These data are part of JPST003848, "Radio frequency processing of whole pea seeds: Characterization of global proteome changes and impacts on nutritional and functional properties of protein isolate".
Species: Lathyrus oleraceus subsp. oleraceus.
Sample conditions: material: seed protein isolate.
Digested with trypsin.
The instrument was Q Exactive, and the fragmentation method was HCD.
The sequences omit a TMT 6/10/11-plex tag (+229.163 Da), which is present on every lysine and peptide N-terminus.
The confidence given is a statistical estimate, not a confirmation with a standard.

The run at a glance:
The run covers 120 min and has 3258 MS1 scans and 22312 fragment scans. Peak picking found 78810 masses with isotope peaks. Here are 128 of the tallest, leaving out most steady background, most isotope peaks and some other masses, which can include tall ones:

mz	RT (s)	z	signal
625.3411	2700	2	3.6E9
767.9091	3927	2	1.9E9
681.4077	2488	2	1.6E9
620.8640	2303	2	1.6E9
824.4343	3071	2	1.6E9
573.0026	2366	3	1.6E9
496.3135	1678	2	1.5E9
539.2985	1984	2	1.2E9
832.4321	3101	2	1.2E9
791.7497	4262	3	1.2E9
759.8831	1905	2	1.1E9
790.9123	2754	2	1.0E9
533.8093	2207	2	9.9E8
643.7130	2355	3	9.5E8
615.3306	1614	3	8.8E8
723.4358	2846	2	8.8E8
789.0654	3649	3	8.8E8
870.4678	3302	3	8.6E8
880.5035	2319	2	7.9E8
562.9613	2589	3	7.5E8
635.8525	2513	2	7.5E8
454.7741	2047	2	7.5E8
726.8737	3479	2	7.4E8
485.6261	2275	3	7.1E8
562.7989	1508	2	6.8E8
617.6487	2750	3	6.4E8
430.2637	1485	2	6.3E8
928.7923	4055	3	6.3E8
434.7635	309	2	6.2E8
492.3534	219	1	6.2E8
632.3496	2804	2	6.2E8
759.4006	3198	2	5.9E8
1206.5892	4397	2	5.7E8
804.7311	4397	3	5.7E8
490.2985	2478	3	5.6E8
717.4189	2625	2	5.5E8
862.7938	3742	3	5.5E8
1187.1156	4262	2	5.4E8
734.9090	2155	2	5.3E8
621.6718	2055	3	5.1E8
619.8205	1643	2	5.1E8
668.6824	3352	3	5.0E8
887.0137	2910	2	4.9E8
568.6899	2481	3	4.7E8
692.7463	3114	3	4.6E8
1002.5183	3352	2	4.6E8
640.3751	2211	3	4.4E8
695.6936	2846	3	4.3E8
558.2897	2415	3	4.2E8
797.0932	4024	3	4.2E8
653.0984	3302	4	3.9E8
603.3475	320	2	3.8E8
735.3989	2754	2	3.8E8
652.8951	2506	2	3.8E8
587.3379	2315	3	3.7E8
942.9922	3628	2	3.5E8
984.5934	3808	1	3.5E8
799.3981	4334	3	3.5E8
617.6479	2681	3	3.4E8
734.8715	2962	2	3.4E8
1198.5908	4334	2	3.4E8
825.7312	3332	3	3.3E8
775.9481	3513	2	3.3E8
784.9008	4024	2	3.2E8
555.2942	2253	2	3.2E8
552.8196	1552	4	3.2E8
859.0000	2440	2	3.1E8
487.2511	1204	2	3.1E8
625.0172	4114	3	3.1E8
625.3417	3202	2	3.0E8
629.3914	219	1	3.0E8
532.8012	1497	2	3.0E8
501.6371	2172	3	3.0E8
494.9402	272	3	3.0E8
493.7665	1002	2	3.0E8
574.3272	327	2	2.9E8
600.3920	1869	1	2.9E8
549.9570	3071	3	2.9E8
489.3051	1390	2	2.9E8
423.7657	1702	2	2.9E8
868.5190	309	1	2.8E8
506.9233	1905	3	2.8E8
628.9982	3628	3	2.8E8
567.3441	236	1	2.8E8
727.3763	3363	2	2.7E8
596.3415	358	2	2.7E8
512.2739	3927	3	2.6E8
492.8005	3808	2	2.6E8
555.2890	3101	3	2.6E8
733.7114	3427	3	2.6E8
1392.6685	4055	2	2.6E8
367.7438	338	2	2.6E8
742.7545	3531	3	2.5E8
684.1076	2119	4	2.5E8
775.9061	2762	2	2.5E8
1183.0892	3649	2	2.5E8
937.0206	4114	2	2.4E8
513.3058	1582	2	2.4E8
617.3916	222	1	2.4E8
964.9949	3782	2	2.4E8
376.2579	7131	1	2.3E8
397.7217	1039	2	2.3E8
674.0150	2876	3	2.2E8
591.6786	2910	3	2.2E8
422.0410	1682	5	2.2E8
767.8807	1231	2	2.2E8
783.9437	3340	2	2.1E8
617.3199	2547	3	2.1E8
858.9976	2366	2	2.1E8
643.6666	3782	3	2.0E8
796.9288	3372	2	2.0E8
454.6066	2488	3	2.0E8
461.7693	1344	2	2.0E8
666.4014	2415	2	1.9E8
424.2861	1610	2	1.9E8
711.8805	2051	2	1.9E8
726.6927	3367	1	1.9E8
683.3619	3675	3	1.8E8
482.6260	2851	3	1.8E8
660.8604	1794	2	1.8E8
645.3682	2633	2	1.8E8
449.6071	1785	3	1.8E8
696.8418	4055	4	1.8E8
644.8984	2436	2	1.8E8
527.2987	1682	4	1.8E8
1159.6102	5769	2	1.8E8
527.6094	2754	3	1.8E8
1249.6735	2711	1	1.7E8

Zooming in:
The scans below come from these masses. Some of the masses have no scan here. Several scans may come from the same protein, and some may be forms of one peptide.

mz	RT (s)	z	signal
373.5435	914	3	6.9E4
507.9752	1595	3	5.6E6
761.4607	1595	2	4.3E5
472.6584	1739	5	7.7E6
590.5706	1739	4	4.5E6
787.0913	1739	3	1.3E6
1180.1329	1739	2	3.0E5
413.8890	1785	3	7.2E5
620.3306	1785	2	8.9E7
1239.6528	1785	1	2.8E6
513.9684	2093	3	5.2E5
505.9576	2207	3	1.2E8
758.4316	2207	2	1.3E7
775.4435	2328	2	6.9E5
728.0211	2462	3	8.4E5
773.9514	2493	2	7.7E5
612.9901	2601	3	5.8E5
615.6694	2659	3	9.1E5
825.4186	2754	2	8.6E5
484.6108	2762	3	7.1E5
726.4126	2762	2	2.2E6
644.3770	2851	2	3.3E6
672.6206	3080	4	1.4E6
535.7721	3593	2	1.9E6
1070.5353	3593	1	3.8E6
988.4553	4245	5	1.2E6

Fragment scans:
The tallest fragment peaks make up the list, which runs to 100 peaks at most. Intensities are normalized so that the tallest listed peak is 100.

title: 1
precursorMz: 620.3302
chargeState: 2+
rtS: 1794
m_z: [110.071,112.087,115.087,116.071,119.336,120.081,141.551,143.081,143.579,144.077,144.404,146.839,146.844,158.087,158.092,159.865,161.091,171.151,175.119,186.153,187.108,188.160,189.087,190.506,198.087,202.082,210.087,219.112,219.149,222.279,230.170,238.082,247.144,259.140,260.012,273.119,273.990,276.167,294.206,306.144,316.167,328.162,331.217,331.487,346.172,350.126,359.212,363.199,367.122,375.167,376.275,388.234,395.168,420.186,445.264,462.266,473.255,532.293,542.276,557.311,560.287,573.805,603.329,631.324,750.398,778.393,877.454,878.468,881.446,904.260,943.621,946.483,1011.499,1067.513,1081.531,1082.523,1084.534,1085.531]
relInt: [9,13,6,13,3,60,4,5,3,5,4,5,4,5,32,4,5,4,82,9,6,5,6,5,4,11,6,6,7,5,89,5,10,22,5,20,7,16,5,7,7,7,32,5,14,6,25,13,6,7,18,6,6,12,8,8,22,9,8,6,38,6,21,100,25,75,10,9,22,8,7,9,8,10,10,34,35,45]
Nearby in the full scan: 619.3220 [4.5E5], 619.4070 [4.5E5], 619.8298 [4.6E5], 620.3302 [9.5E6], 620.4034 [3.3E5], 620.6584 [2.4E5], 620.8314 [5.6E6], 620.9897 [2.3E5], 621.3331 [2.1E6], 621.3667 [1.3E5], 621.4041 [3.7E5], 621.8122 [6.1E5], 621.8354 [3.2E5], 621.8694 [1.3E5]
Best hit: ENSAFVSTR [99%]
Source protein: Heat shock protein (KIW84_072960, Q8H1A6)
Interpreted peaks:
ion	m/z
imm R-NH3	112.087
imm F	120.081
y1-NH3	158.092
internal ST-CO	161.091
y1	175.119
internal VS	187.108
internal ST	189.087
internal NS	202.082
internal AF	219.112
internal FV-CO	219.149
tag ion	230.170
internal FV	247.144
y2-NH3	259.140
internal NSA	273.119
y2	276.167
internal SAF	306.144
a1	331.217
y3-NH3	346.172
b1	359.212
y3	363.199
internal NSAF	420.186
a2	445.264
y4	462.266
b2	473.255
a3	532.293
b3-H2O	542.276
b3	560.287
a4	603.329
b4	631.324
a5	750.398
b5	778.393
b6	877.454
y8	881.446
b7-H2O	946.483

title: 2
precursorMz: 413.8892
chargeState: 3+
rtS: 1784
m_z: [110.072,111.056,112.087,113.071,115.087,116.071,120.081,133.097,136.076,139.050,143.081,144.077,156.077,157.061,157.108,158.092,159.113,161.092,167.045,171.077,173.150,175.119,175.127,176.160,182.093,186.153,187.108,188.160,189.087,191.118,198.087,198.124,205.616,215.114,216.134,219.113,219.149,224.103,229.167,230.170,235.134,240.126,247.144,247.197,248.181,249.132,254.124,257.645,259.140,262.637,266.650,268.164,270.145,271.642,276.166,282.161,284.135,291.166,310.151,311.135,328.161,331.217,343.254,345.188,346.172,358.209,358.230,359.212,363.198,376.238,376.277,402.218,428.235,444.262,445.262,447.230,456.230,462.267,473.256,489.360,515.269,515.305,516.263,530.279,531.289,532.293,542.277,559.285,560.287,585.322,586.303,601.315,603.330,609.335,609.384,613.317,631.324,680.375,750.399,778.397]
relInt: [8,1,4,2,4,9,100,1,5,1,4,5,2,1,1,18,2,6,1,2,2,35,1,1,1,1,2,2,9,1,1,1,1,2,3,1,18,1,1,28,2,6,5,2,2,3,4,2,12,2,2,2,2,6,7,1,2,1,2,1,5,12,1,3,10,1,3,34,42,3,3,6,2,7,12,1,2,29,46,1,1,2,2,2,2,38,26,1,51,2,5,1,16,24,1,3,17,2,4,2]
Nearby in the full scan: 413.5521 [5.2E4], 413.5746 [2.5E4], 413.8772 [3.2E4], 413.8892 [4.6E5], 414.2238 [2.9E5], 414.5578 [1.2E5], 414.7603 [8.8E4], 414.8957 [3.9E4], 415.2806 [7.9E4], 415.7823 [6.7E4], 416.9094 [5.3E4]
The same neutral mass as scan 1, in a different charge state and at about the same time. The peaks in common include scan 1's b2, b3, b4, b5, y1, y2, y3 and y4.
Best hit: ENSAFVSTR [99%]
Source protein: Heat shock protein (KIW84_072960, Q8H1A6)
Interpreted peaks:
ion	m/z
imm R-NH3	112.087
imm F	120.081
y1-H2O	157.108
y1-NH3	158.092
internal VS-CO	159.113
internal ST-CO	161.092
internal ST-H2O	171.077
y1	175.119
internal VS	187.108
internal ST	189.087
internal AF-CO	191.118
internal AF	219.113
internal FV-CO	219.149
tag ion	230.170
internal FV	247.144
y2-NH3	259.140
y2	276.166
a1	331.217
y3-H2O	345.188
y3-NH3	346.172
b1	359.212
y3	363.198
a2	445.262
b2-NH3	456.230
y4	462.267
b2	473.256
a3	532.293
b3-H2O	542.277
b3	560.287
a4	603.330
y5	609.335
b4-H2O	613.317
b4	631.324
y6	680.375
a5	750.399
b5	778.397

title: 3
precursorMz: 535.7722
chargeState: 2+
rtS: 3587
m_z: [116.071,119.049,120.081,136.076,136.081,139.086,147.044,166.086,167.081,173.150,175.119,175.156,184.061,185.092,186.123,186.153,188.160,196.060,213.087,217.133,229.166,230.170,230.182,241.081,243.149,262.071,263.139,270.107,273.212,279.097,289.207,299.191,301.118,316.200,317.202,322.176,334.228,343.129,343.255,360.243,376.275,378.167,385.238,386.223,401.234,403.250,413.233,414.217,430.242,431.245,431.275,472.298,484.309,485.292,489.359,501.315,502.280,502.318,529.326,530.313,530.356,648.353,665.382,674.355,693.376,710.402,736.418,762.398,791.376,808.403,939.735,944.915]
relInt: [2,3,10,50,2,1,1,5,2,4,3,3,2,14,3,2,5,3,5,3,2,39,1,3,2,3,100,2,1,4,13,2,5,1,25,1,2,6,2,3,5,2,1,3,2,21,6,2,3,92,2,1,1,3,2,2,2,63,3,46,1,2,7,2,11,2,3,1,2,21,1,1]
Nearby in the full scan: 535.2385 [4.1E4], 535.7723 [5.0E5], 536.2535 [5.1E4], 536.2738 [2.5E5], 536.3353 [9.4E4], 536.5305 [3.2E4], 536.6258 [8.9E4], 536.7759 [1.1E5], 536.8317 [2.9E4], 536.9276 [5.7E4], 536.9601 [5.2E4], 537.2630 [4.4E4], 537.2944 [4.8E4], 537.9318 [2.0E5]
Best hit: SNVYDPF [98%]
Source protein: Heat shock protein (KIW84_072960, Q8H1A6)
Interpreted peaks:
ion	m/z
imm F	120.081
imm Y	136.076
y1	166.086
internal DP-CO	185.092
internal DP	213.087
tag ion	230.170
y2	263.139
internal YD	279.097
a1	289.207
b1	317.202
y3	378.167
a2	403.250
b2-H2O	413.233
b2-NH3	414.217
b2	431.245
a3	502.318
b3	530.313
a4	665.382
b4	693.376
b5-NH3	791.376
b5	808.403

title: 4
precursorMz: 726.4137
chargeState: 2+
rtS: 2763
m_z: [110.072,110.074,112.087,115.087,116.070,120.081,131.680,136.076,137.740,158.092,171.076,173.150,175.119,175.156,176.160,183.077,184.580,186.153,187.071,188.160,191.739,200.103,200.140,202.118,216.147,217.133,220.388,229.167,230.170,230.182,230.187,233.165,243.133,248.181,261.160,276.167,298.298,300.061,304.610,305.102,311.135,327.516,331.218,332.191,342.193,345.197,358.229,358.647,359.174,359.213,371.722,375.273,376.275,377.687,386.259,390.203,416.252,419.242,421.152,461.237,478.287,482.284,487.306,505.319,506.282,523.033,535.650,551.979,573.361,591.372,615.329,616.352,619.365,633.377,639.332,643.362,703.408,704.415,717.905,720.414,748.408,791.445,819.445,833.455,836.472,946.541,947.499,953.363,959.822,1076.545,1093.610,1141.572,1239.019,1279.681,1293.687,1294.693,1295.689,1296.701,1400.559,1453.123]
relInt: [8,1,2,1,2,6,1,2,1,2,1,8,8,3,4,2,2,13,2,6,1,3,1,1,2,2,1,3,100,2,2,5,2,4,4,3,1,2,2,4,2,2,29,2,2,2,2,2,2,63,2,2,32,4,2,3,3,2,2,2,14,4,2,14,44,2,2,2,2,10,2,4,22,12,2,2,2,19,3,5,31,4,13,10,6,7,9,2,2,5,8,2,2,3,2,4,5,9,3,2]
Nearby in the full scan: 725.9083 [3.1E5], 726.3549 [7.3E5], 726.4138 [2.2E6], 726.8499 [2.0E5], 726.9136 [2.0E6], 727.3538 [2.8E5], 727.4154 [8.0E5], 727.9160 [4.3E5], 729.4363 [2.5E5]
Best hit: EFLEAQEK [99%]
Source protein: Uncharacterized protein (KIW84_074098, A0A9D4VSV0)
Interpreted peaks:
ion	m/z
imm F	120.081
internal AQ	200.103
tag ion	230.170
internal FL-CO	233.165
internal LE	243.133
internal FL	261.160
a1	331.218
b1	359.213
y1	376.275
internal FLE	390.203
internal FLEA	461.237
a2	478.287
y2-H2O	487.306
y2	505.319
b2	506.282
a3	591.372
y3-NH3	616.352
b3	619.365
y3	633.377
y4	704.415
prec-NH3 2+	717.905
a4	720.414
b4	748.408
a5	791.445
b5	819.445
y5	833.455
y6	946.541
b6	947.499
b7	1076.545
y7	1093.610

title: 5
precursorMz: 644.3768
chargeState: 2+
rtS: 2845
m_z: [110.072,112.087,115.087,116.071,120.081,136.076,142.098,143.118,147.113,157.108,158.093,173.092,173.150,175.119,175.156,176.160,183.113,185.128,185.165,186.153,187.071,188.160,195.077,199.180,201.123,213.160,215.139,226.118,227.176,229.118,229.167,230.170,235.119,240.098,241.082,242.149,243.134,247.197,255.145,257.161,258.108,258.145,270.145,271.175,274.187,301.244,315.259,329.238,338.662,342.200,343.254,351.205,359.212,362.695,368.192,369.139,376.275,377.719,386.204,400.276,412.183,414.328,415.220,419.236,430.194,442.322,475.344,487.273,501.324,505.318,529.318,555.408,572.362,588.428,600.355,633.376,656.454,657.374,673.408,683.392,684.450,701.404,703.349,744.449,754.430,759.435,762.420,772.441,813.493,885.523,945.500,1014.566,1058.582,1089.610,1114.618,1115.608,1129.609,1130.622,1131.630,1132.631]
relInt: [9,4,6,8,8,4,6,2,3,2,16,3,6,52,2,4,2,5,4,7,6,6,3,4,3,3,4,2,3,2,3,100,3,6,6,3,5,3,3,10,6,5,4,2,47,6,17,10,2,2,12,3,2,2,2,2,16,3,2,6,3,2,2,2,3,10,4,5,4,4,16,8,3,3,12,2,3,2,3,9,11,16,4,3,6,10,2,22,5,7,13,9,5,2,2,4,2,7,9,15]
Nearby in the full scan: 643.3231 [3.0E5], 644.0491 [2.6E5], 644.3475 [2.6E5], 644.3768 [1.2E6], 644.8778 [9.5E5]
Best hit: IGEATALEVR [99%]
Source protein: beta-glucosidase (KIW84_053220, A0A9D5AD22)
Interpreted peaks:
ion	m/z
imm R-NH3	112.087
y1-H2O	157.108
y1-NH3	158.093
y1	175.119
tag ion	230.170
internal GEA-H2O	240.098
y2-NH3	257.161
internal GEA	258.108
y2	274.187
a1	315.259
internal LEV	342.200
b1	343.254
y3-NH3	386.204
b2	400.276
internal TALE	415.220
a3	501.324
b3	529.318
a4	572.362
b4	600.355
a5	673.408
b5-H2O	683.392
b5	701.404
a6	744.449
b6-H2O	754.430
y7	759.435
b6	772.441
b7	885.523
y9	945.500
b8	1014.566

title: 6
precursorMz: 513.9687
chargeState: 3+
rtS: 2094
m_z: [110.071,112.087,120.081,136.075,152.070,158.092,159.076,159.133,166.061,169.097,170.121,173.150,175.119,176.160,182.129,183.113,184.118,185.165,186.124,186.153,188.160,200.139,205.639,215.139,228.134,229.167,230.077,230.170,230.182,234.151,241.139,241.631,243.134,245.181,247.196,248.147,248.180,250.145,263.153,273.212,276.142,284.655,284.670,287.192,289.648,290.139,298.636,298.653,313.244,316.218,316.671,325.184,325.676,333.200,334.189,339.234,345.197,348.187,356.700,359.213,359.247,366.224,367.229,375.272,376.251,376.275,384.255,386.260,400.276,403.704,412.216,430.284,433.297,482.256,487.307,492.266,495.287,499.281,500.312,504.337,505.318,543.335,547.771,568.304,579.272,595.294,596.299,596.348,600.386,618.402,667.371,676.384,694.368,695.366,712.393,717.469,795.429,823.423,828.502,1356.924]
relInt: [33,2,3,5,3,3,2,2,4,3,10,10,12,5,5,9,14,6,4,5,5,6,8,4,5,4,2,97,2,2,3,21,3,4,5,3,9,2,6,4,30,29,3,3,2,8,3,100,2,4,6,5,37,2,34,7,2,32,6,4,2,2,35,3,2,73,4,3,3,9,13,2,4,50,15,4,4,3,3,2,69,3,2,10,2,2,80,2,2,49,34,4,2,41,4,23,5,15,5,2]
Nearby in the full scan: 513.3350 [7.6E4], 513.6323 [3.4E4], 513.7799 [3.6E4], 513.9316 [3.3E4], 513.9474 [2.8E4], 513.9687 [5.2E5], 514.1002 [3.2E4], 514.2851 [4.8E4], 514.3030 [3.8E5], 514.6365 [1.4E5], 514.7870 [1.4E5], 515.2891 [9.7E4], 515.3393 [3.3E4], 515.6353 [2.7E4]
Best hit: HDNVQVLEK [99%]
Source protein: tripeptidyl-peptidase II (KIW84_012936, A0A9D5BIU3)
Interpreted peaks:
ion	m/z
imm H	110.071
b1 2+	184.118
internal VQ-CO	200.139
internal LE-CO	215.139
internal VQ	228.134
internal DN	230.077
tag ion	230.170
b2 2+	241.631
internal LE	243.134
b3-H2O 2+	289.648
b3-NH3 2+	290.139
b3 2+	298.653
a1	339.234
b4 2+	348.187
y1-NH3	359.247
b1	367.229
y1	376.275
b5-NH3 2+	403.704
b5 2+	412.216
b2	482.256
y2-H2O	487.307
y2	505.318
a3	568.304
b3-NH3	579.272
b3	596.299
y3-H2O	600.386
y3	618.402
a4	667.371
b4	695.366
y4	717.469
a5	795.429
b5	823.423
y5-NH3	828.502

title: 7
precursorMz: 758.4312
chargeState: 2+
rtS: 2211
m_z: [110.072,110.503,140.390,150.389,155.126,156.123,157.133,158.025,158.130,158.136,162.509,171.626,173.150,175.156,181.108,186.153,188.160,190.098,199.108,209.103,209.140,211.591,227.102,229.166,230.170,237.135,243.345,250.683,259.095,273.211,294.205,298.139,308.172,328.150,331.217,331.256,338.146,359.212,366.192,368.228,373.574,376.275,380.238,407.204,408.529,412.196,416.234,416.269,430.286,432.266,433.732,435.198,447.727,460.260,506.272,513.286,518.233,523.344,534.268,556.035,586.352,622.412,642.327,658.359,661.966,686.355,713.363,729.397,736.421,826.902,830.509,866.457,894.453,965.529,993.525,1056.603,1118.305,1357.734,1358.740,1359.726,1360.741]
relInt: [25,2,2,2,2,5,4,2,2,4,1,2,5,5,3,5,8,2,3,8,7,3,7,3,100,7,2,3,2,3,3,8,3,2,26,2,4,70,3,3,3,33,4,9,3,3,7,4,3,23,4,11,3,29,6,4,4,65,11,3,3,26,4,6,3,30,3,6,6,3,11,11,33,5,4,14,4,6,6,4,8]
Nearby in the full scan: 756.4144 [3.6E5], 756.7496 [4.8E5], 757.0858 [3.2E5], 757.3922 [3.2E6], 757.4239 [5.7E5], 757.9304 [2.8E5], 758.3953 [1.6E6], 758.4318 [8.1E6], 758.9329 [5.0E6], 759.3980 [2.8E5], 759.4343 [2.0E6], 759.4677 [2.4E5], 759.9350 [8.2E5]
Best hit: ETPEAHVFK [99%]
Source protein: Heat shock protein (KIW84_072960, Q8H1A6)
Interpreted peaks:
ion	m/z
imm H	110.072
internal AH-CO	181.108
internal TP	199.108
internal AH	209.103
internal HV-CO	209.140
internal PE	227.102
tag ion	230.170
internal HV	237.135
internal PEA	298.139
internal AHV	308.172
internal TPE	328.150
a1	331.217
internal EAH	338.146
b1	359.212
y1	376.275
y4 2+	380.238
a2	432.266
internal PEAH	435.198
b6 2+	447.727
b2	460.260
y2	523.344
internal PEAHV	534.268
y3	622.412
a4	658.359
b4	686.355
y5	830.509
a6	866.457
b6	894.453
a7	965.529
b7	993.525
y7	1056.603

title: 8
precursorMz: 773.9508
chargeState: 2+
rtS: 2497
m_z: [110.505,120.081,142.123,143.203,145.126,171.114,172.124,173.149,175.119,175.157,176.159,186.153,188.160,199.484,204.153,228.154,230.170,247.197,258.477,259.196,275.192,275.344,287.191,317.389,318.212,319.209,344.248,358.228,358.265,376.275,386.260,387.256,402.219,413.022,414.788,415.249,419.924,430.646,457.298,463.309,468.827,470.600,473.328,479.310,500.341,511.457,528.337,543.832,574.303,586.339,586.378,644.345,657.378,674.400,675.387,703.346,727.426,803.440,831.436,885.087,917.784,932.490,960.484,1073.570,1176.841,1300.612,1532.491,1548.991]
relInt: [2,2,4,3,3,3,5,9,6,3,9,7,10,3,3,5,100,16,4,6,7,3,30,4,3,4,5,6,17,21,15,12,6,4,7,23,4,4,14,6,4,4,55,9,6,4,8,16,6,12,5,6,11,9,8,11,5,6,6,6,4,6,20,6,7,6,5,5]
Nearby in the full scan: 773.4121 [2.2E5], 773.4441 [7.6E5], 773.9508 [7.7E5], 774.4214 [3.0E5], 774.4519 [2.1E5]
Best hit: GVAEGSTEIPK as its M+1 isotope [99%]
Source protein: CAF17 C-terminal domain-containing protein (KIW84_053308, A0A9D4WSW5)
Interpreted peaks:
ion	m/z
tag ion	230.170
a1	259.196
b1	287.191
a2	358.265
y1	376.275
b2	386.260
b3	457.298
y2	473.328
b4	586.339
a7	803.440
b7	831.436
a8	932.490
b8	960.484
b9	1073.570

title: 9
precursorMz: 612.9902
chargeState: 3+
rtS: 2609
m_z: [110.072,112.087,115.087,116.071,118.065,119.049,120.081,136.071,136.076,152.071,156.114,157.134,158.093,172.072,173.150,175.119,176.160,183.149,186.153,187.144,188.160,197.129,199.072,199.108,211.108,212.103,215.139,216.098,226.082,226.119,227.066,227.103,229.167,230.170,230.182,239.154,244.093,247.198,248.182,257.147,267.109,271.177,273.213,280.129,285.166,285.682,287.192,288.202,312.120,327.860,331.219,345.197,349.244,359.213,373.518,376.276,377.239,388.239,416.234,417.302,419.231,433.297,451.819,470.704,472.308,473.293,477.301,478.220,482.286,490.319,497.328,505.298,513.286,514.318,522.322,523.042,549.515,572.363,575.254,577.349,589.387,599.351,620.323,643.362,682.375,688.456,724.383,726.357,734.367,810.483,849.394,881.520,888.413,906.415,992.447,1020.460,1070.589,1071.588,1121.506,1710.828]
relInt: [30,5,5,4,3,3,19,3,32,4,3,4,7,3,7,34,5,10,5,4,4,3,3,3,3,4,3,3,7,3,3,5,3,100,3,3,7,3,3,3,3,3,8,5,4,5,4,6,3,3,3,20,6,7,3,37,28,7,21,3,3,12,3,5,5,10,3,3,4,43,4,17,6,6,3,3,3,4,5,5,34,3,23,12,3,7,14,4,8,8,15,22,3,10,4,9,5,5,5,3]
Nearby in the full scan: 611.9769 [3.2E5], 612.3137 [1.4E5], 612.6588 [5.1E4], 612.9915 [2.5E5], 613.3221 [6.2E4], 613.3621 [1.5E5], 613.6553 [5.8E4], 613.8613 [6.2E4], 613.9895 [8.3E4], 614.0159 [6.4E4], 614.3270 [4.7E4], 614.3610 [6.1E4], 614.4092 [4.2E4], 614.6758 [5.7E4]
Best hit: FQDNDGNEVVNK [99%]
Source protein: CAF17 C-terminal domain-containing protein (KIW84_053308, A0A9D4WSW5)
Interpreted peaks:
ion	m/z
imm F	120.081
tag ion	230.170
a1	349.244
y1	376.276
b1	377.239
y2-H2O	472.308
y2-NH3	473.293
a2	477.301
y2	490.319
b2	505.298
y3-NH3	572.363
y3	589.387
b3	620.323
y4	688.456
b4	734.367
b5	849.394
b6-H2O	888.413
b6	906.415
b7	1020.460

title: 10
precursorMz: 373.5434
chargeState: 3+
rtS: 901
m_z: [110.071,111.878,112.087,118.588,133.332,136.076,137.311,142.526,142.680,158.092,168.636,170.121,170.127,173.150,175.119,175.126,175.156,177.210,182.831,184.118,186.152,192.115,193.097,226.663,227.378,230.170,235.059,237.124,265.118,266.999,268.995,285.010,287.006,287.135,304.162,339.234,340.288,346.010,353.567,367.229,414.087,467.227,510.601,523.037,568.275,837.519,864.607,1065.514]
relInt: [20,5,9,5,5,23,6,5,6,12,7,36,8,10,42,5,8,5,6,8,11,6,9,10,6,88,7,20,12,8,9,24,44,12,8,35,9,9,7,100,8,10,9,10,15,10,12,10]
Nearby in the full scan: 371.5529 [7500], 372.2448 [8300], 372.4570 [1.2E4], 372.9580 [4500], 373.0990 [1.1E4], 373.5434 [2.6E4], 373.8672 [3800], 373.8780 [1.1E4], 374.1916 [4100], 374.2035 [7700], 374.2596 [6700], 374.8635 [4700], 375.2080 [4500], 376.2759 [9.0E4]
Best hit: HLATYER [80%]; another sequence or form [20%]
Source protein: tripeptidyl-peptidase II (KIW84_012936, A0A9D5BIU3), if the peptide is right
Interpreted peaks:
ion	m/z
imm H	110.071
imm R-NH3	112.087
imm Y	136.076
y1-NH3	158.092
y1	175.119
b1 2+	184.118
tag ion	230.170
y2-NH3	287.135
y2	304.162
a1	339.234
b1	367.229
y3	467.227
y4	568.275

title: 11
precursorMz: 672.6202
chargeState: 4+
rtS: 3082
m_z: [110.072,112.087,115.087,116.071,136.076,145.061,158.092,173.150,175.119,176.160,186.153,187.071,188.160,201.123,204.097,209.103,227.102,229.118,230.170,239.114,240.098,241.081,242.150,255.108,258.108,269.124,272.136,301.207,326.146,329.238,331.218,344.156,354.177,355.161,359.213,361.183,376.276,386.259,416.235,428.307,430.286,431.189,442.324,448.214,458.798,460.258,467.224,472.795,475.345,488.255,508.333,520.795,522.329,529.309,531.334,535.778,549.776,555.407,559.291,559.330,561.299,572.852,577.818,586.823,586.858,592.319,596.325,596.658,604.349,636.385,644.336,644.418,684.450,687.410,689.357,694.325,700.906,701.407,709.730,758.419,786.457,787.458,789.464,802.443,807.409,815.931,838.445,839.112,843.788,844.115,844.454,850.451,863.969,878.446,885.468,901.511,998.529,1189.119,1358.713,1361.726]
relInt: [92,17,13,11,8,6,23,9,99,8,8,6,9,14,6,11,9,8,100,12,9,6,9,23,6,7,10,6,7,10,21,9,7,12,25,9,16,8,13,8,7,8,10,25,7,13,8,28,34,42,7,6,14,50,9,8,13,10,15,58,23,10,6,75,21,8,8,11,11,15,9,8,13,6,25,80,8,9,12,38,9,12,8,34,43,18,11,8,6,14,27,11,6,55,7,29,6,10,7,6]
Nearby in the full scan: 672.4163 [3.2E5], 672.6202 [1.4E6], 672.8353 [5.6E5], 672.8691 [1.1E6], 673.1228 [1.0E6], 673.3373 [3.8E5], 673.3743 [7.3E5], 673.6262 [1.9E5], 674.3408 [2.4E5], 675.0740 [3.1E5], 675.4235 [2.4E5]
Best hit: EEVKVEVEDDRVLQISGER [99%]
Source protein: Heat shock protein (KIW84_072960, Q8H1A6)
Interpreted peaks:
ion	m/z
imm R-NH3	112.087
internal SG	145.061
y1-NH3	158.092
y1	175.119
internal GE	187.071
internal IS	201.123
internal EV	229.118
tag ion	230.170
internal LQ	242.150
internal DR	272.136
a1	331.218
y3-NH3	344.156
b1	359.213
y3	361.183
y4-NH3	431.189
y4	448.214
a2	460.258
b4 2+	472.795
b2	488.255
y9-NH3 2+	520.795
b5 2+	522.329
y9 2+	529.309
a3	559.330
y5	561.299
y10-H2O 2+	577.818
y10 2+	586.823
b11 3+	596.325
b11 3+ M+1	596.658
b7 2+	636.385
y11 2+	644.336
y6	689.357
b8 2+	700.906
b8 2+ M+1	701.407
b14 3+	709.730
b9 2+	758.419
y7	802.443
b10 2+	815.931
b11-NH3 2+	885.468
y8	901.511

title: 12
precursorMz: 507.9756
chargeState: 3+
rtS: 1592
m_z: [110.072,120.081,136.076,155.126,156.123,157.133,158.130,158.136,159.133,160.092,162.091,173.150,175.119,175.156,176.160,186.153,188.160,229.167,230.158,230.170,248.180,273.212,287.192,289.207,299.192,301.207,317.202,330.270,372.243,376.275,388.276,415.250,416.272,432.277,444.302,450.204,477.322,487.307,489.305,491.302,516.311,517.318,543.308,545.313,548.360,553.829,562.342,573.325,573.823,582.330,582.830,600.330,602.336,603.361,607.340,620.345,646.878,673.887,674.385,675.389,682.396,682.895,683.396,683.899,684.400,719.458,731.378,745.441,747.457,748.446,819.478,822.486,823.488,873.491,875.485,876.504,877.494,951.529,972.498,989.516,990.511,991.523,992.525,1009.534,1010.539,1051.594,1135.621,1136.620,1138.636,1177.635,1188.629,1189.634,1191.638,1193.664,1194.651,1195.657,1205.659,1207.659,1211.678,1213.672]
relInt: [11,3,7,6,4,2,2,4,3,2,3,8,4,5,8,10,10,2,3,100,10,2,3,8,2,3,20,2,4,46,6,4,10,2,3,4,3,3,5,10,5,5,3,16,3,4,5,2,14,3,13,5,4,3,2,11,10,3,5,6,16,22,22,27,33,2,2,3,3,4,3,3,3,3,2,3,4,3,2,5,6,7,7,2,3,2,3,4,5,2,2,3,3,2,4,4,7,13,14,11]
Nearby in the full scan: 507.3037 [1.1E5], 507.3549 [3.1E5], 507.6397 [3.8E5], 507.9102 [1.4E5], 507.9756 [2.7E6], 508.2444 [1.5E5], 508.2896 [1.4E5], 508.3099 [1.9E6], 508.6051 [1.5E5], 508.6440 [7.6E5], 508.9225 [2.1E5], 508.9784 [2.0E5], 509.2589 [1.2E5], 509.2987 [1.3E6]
Best hit: SVEKEDK [99%]
Source protein: Heat shock protein (KIW84_072960, Q8H1A6)
Interpreted peaks:
ion	m/z
tag ion	230.170
a1	289.207
b1	317.202
y1	376.275
a2	388.276
b2	416.272
y4 2+	489.305
y2	491.302
b5 2+	516.311
a3	517.318
b3	545.313
y5 2+	553.829
b6 2+	573.823
y3-H2O	602.336
y6 2+	603.361
y3	620.345
internal EKED	731.378

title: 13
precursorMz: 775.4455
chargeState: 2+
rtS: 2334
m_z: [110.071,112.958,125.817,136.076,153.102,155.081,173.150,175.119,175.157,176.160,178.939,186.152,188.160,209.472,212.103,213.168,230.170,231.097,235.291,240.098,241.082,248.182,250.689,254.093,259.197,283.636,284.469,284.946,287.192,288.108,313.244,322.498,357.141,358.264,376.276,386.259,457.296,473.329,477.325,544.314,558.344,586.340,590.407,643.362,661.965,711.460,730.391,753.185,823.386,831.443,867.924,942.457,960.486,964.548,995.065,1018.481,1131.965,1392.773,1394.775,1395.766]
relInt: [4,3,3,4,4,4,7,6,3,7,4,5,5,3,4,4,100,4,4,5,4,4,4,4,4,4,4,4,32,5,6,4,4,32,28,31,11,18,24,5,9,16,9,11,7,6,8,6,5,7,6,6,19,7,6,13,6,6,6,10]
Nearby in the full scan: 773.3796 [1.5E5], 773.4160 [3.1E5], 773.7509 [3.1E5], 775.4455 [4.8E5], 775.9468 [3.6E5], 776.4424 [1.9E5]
Best hit: GVAEGSTEITK [99%]
Source protein: a variant or close relative of CAF17 C-terminal domain-containing protein (KIW84_053308, A0A9D4WSW5)
Interpreted peaks:
ion	m/z
tag ion	230.170
internal TE	231.097
a1	259.197
b1	287.192
a2	358.264
y1	376.276
b2	386.259
b3	457.296
y2	477.325
a4	558.344
b4	586.340
y3	590.407
b5	643.362
b6	730.391
b7	831.443
b8	960.486
y7	964.548

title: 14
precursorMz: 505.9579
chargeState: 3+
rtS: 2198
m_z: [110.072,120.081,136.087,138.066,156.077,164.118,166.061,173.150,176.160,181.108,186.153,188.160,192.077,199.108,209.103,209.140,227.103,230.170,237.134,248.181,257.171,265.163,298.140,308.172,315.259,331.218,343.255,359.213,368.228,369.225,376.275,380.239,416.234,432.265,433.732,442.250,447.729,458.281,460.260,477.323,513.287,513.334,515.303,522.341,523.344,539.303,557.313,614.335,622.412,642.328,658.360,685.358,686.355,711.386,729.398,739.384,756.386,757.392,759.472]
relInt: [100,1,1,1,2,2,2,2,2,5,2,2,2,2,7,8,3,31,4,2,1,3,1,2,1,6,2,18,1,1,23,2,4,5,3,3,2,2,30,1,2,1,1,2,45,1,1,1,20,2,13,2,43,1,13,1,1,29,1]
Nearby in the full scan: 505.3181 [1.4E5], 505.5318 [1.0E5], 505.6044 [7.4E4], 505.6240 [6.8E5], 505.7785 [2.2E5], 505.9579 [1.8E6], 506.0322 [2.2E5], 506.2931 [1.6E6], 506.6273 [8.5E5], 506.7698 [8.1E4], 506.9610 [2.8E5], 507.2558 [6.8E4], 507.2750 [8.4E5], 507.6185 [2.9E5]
The same neutral mass as scan 7, at another charge and at about the same time. Recurring here: scan 7's b1, b2, b4, b6 2+, y1, y2, y3 and y4 2+.
Best hit: ETPEAHVFK [99%]
Source protein: Heat shock protein (KIW84_072960, Q8H1A6)
Interpreted peaks:
ion	m/z
imm H	110.072
imm F	120.081
internal AH-CO	181.108
internal TP	199.108
internal AH	209.103
internal HV-CO	209.140
internal PE	227.103
tag ion	230.170
internal HV	237.134
internal PEA	298.140
internal AHV	308.172
a1	331.218
b1	359.213
y1	376.275
y4 2+	380.239
a2	432.265
b2-H2O	442.250
b6 2+	447.729
b2	460.260
y2	523.344
b3-H2O	539.303
b3	557.313
y3	622.412
a4	658.360
b4	686.355
a5	729.398
b5-H2O	739.384
b5	757.392
y4	759.472

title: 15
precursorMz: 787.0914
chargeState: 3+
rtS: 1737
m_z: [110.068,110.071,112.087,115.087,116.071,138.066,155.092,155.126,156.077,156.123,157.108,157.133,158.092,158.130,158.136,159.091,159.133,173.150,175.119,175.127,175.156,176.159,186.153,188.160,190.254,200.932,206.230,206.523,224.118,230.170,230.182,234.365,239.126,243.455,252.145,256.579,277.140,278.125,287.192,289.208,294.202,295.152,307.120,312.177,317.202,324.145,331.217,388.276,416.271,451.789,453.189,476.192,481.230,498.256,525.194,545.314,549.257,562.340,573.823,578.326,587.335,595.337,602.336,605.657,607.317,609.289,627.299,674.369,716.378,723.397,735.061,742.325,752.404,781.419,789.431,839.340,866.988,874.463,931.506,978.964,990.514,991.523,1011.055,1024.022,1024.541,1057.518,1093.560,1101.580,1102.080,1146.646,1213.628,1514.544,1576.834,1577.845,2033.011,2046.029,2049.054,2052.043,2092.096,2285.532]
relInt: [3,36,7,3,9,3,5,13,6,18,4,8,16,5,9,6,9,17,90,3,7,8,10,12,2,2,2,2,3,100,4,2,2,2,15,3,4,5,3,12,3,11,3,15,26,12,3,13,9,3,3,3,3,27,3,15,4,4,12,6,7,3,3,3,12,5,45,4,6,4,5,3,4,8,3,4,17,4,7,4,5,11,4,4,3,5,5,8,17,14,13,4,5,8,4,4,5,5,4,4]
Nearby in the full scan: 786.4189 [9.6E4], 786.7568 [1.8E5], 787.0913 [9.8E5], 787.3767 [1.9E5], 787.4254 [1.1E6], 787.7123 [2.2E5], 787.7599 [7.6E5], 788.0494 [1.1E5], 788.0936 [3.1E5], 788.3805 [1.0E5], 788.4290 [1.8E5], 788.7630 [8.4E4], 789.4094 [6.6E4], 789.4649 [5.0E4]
Against scan 12, this peptide measures about 837.35 Da heavier. The peaks in common include scan 12's b1, b2, b3 and b6 2+. Shifted by that mass: scan 12's y1 to 1213.628 (y7 here).
Best hit: SVEKEDKNDEWHR [99%]
Source protein: Heat shock protein (KIW84_072960, Q8H1A6)
Interpreted peaks:
ion	m/z
imm H	110.071
imm R-NH3	112.087
y1-H2O	157.108
y1-NH3	158.092
imm W	159.091
y1	175.119
tag ion	230.170
a1	289.208
y2-NH3	295.152
y2	312.177
b1	317.202
internal WH	324.145
a2	388.276
b2	416.271
b4 2+	451.789
internal EWH	453.189
y3-NH3	481.230
y3	498.256
b3	545.314
b6 2+	573.823
internal DKN	587.335
internal KED	602.336
y10 3+	605.657
y7 2+	607.317
y4-H2O	609.289
y4	627.299
internal EDKN	716.378
y5	742.325
prec-NH3 3+	781.419
y6-NH3	839.340
b9 2+	866.988
b10 2+	931.506
b11 2+	1024.541
b6	1146.646
y7	1213.628

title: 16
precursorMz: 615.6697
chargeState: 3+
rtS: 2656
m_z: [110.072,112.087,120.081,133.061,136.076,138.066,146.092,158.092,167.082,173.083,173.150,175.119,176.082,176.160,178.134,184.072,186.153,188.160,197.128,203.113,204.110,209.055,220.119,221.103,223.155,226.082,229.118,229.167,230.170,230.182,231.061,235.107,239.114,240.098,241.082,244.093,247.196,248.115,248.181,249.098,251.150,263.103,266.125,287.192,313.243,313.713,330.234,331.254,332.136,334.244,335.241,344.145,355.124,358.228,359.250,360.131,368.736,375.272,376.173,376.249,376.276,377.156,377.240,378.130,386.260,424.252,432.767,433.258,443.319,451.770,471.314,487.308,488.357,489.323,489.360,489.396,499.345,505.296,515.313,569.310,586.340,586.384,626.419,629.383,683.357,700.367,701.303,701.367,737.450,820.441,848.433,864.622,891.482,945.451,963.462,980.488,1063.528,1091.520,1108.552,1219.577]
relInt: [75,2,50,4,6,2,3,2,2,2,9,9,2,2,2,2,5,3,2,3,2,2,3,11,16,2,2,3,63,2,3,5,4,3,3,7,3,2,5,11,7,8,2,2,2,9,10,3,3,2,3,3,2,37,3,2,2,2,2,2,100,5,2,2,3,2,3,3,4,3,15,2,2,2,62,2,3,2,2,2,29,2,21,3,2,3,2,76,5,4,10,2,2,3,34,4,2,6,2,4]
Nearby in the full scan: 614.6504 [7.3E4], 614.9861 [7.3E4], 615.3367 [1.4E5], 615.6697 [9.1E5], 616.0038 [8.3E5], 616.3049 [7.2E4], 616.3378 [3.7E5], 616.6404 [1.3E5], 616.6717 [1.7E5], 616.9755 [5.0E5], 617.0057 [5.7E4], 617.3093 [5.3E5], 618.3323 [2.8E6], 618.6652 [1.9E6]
Best hit: QLDDFDQQHIK [99%]
Source protein: tripeptidyl-peptidase II (KIW84_012936, A0A9D5BIU3)
Interpreted peaks:
ion	m/z
imm H	110.072
imm F	120.081
internal HI-CO	223.155
internal LD	229.118
tag ion	230.170
internal DD	231.061
internal DF-CO	235.107
internal DQ	244.093
internal HI	251.150
internal DF	263.103
internal QH	266.125
y3 2+	313.713
a1	330.234
internal LDD	344.145
b1	358.228
y1-NH3	359.250
y1	376.276
internal DDF	378.130
y5-NH3 2+	433.258
a2	443.319
b2	471.314
y2	489.360
b3-NH3	569.310
b3	586.340
y3	626.419
b4-H2O	683.357
b4	701.367
y4-NH3	737.450
a5	820.441
b5	848.433
b6-H2O	945.451
b6	963.462
a7	1063.528
b7	1091.520
b8	1219.577

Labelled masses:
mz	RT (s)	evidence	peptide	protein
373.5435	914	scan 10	HLATYER (uncertain)	tripeptidyl-peptidase II (A0A9D5BIU3), if the peptide is right
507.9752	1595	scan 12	SVEKEDK	Heat shock protein (Q8H1A6)
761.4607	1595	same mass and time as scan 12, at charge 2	SVEKEDK	Heat shock protein (Q8H1A6)
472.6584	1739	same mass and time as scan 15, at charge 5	SVEKEDKNDEWHR	Heat shock protein (Q8H1A6)
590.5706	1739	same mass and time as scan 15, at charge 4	SVEKEDKNDEWHR	Heat shock protein (Q8H1A6)
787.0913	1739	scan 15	SVEKEDKNDEWHR	Heat shock protein (Q8H1A6)
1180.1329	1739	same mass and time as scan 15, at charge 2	SVEKEDKNDEWHR	Heat shock protein (Q8H1A6)
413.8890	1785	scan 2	ENSAFVSTR	Heat shock protein (Q8H1A6)
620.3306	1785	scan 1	ENSAFVSTR	Heat shock protein (Q8H1A6)
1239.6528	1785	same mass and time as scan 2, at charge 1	ENSAFVSTR	Heat shock protein (Q8H1A6)
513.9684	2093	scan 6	HDNVQVLEK	tripeptidyl-peptidase II (A0A9D5BIU3)
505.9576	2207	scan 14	ETPEAHVFK	Heat shock protein (Q8H1A6)
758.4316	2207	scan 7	ETPEAHVFK	Heat shock protein (Q8H1A6)
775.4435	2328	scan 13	GVAEGSTEITK	a variant or close relative of CAF17 C-terminal domain-containing protein (A0A9D4WSW5)
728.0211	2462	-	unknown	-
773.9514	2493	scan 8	GVAEGSTEIPK as its M+1 isotope	CAF17 C-terminal domain-containing protein (A0A9D4WSW5)
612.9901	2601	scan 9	FQDNDGNEVVNK	CAF17 C-terminal domain-containing protein (A0A9D4WSW5)
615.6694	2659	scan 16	QLDDFDQQHIK	tripeptidyl-peptidase II (A0A9D5BIU3)
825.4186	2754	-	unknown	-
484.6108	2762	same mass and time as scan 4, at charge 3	EFLEAQEK	Uncharacterized protein (A0A9D4VSV0)
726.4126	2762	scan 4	EFLEAQEK	Uncharacterized protein (A0A9D4VSV0)
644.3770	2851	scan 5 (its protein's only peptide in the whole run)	IGEATALEVR	beta-glucosidase (A0A9D5AD22) (rests on one peptide)
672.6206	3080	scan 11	EEVKVEVEDDRVLQISGER	Heat shock protein (Q8H1A6)
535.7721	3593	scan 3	SNVYDPF	Heat shock protein (Q8H1A6)
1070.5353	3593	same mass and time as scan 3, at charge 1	SNVYDPF	Heat shock protein (Q8H1A6)
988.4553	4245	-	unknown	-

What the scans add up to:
- Scans 1, 2, 3, 7, 11, 12, 14 and 15: 6 peptides of Heat shock protein (KIW84_072960, Q8H1A6). These scans cover residues 13-19, 44-52, 57-65 and 74-105 of its 158 residues.
- Scans 6 and 16: 2 peptides of tripeptidyl-peptidase II (KIW84_012936, A0A9D5BIU3). These scans cover residues 200-210 and 960-968 of its 1338 residues. Scan 10 may belong here too.
- Scans 8, 9 and 13: 3 peptides of CAF17 C-terminal domain-containing protein (KIW84_053308, A0A9D4WSW5) or of its close relatives.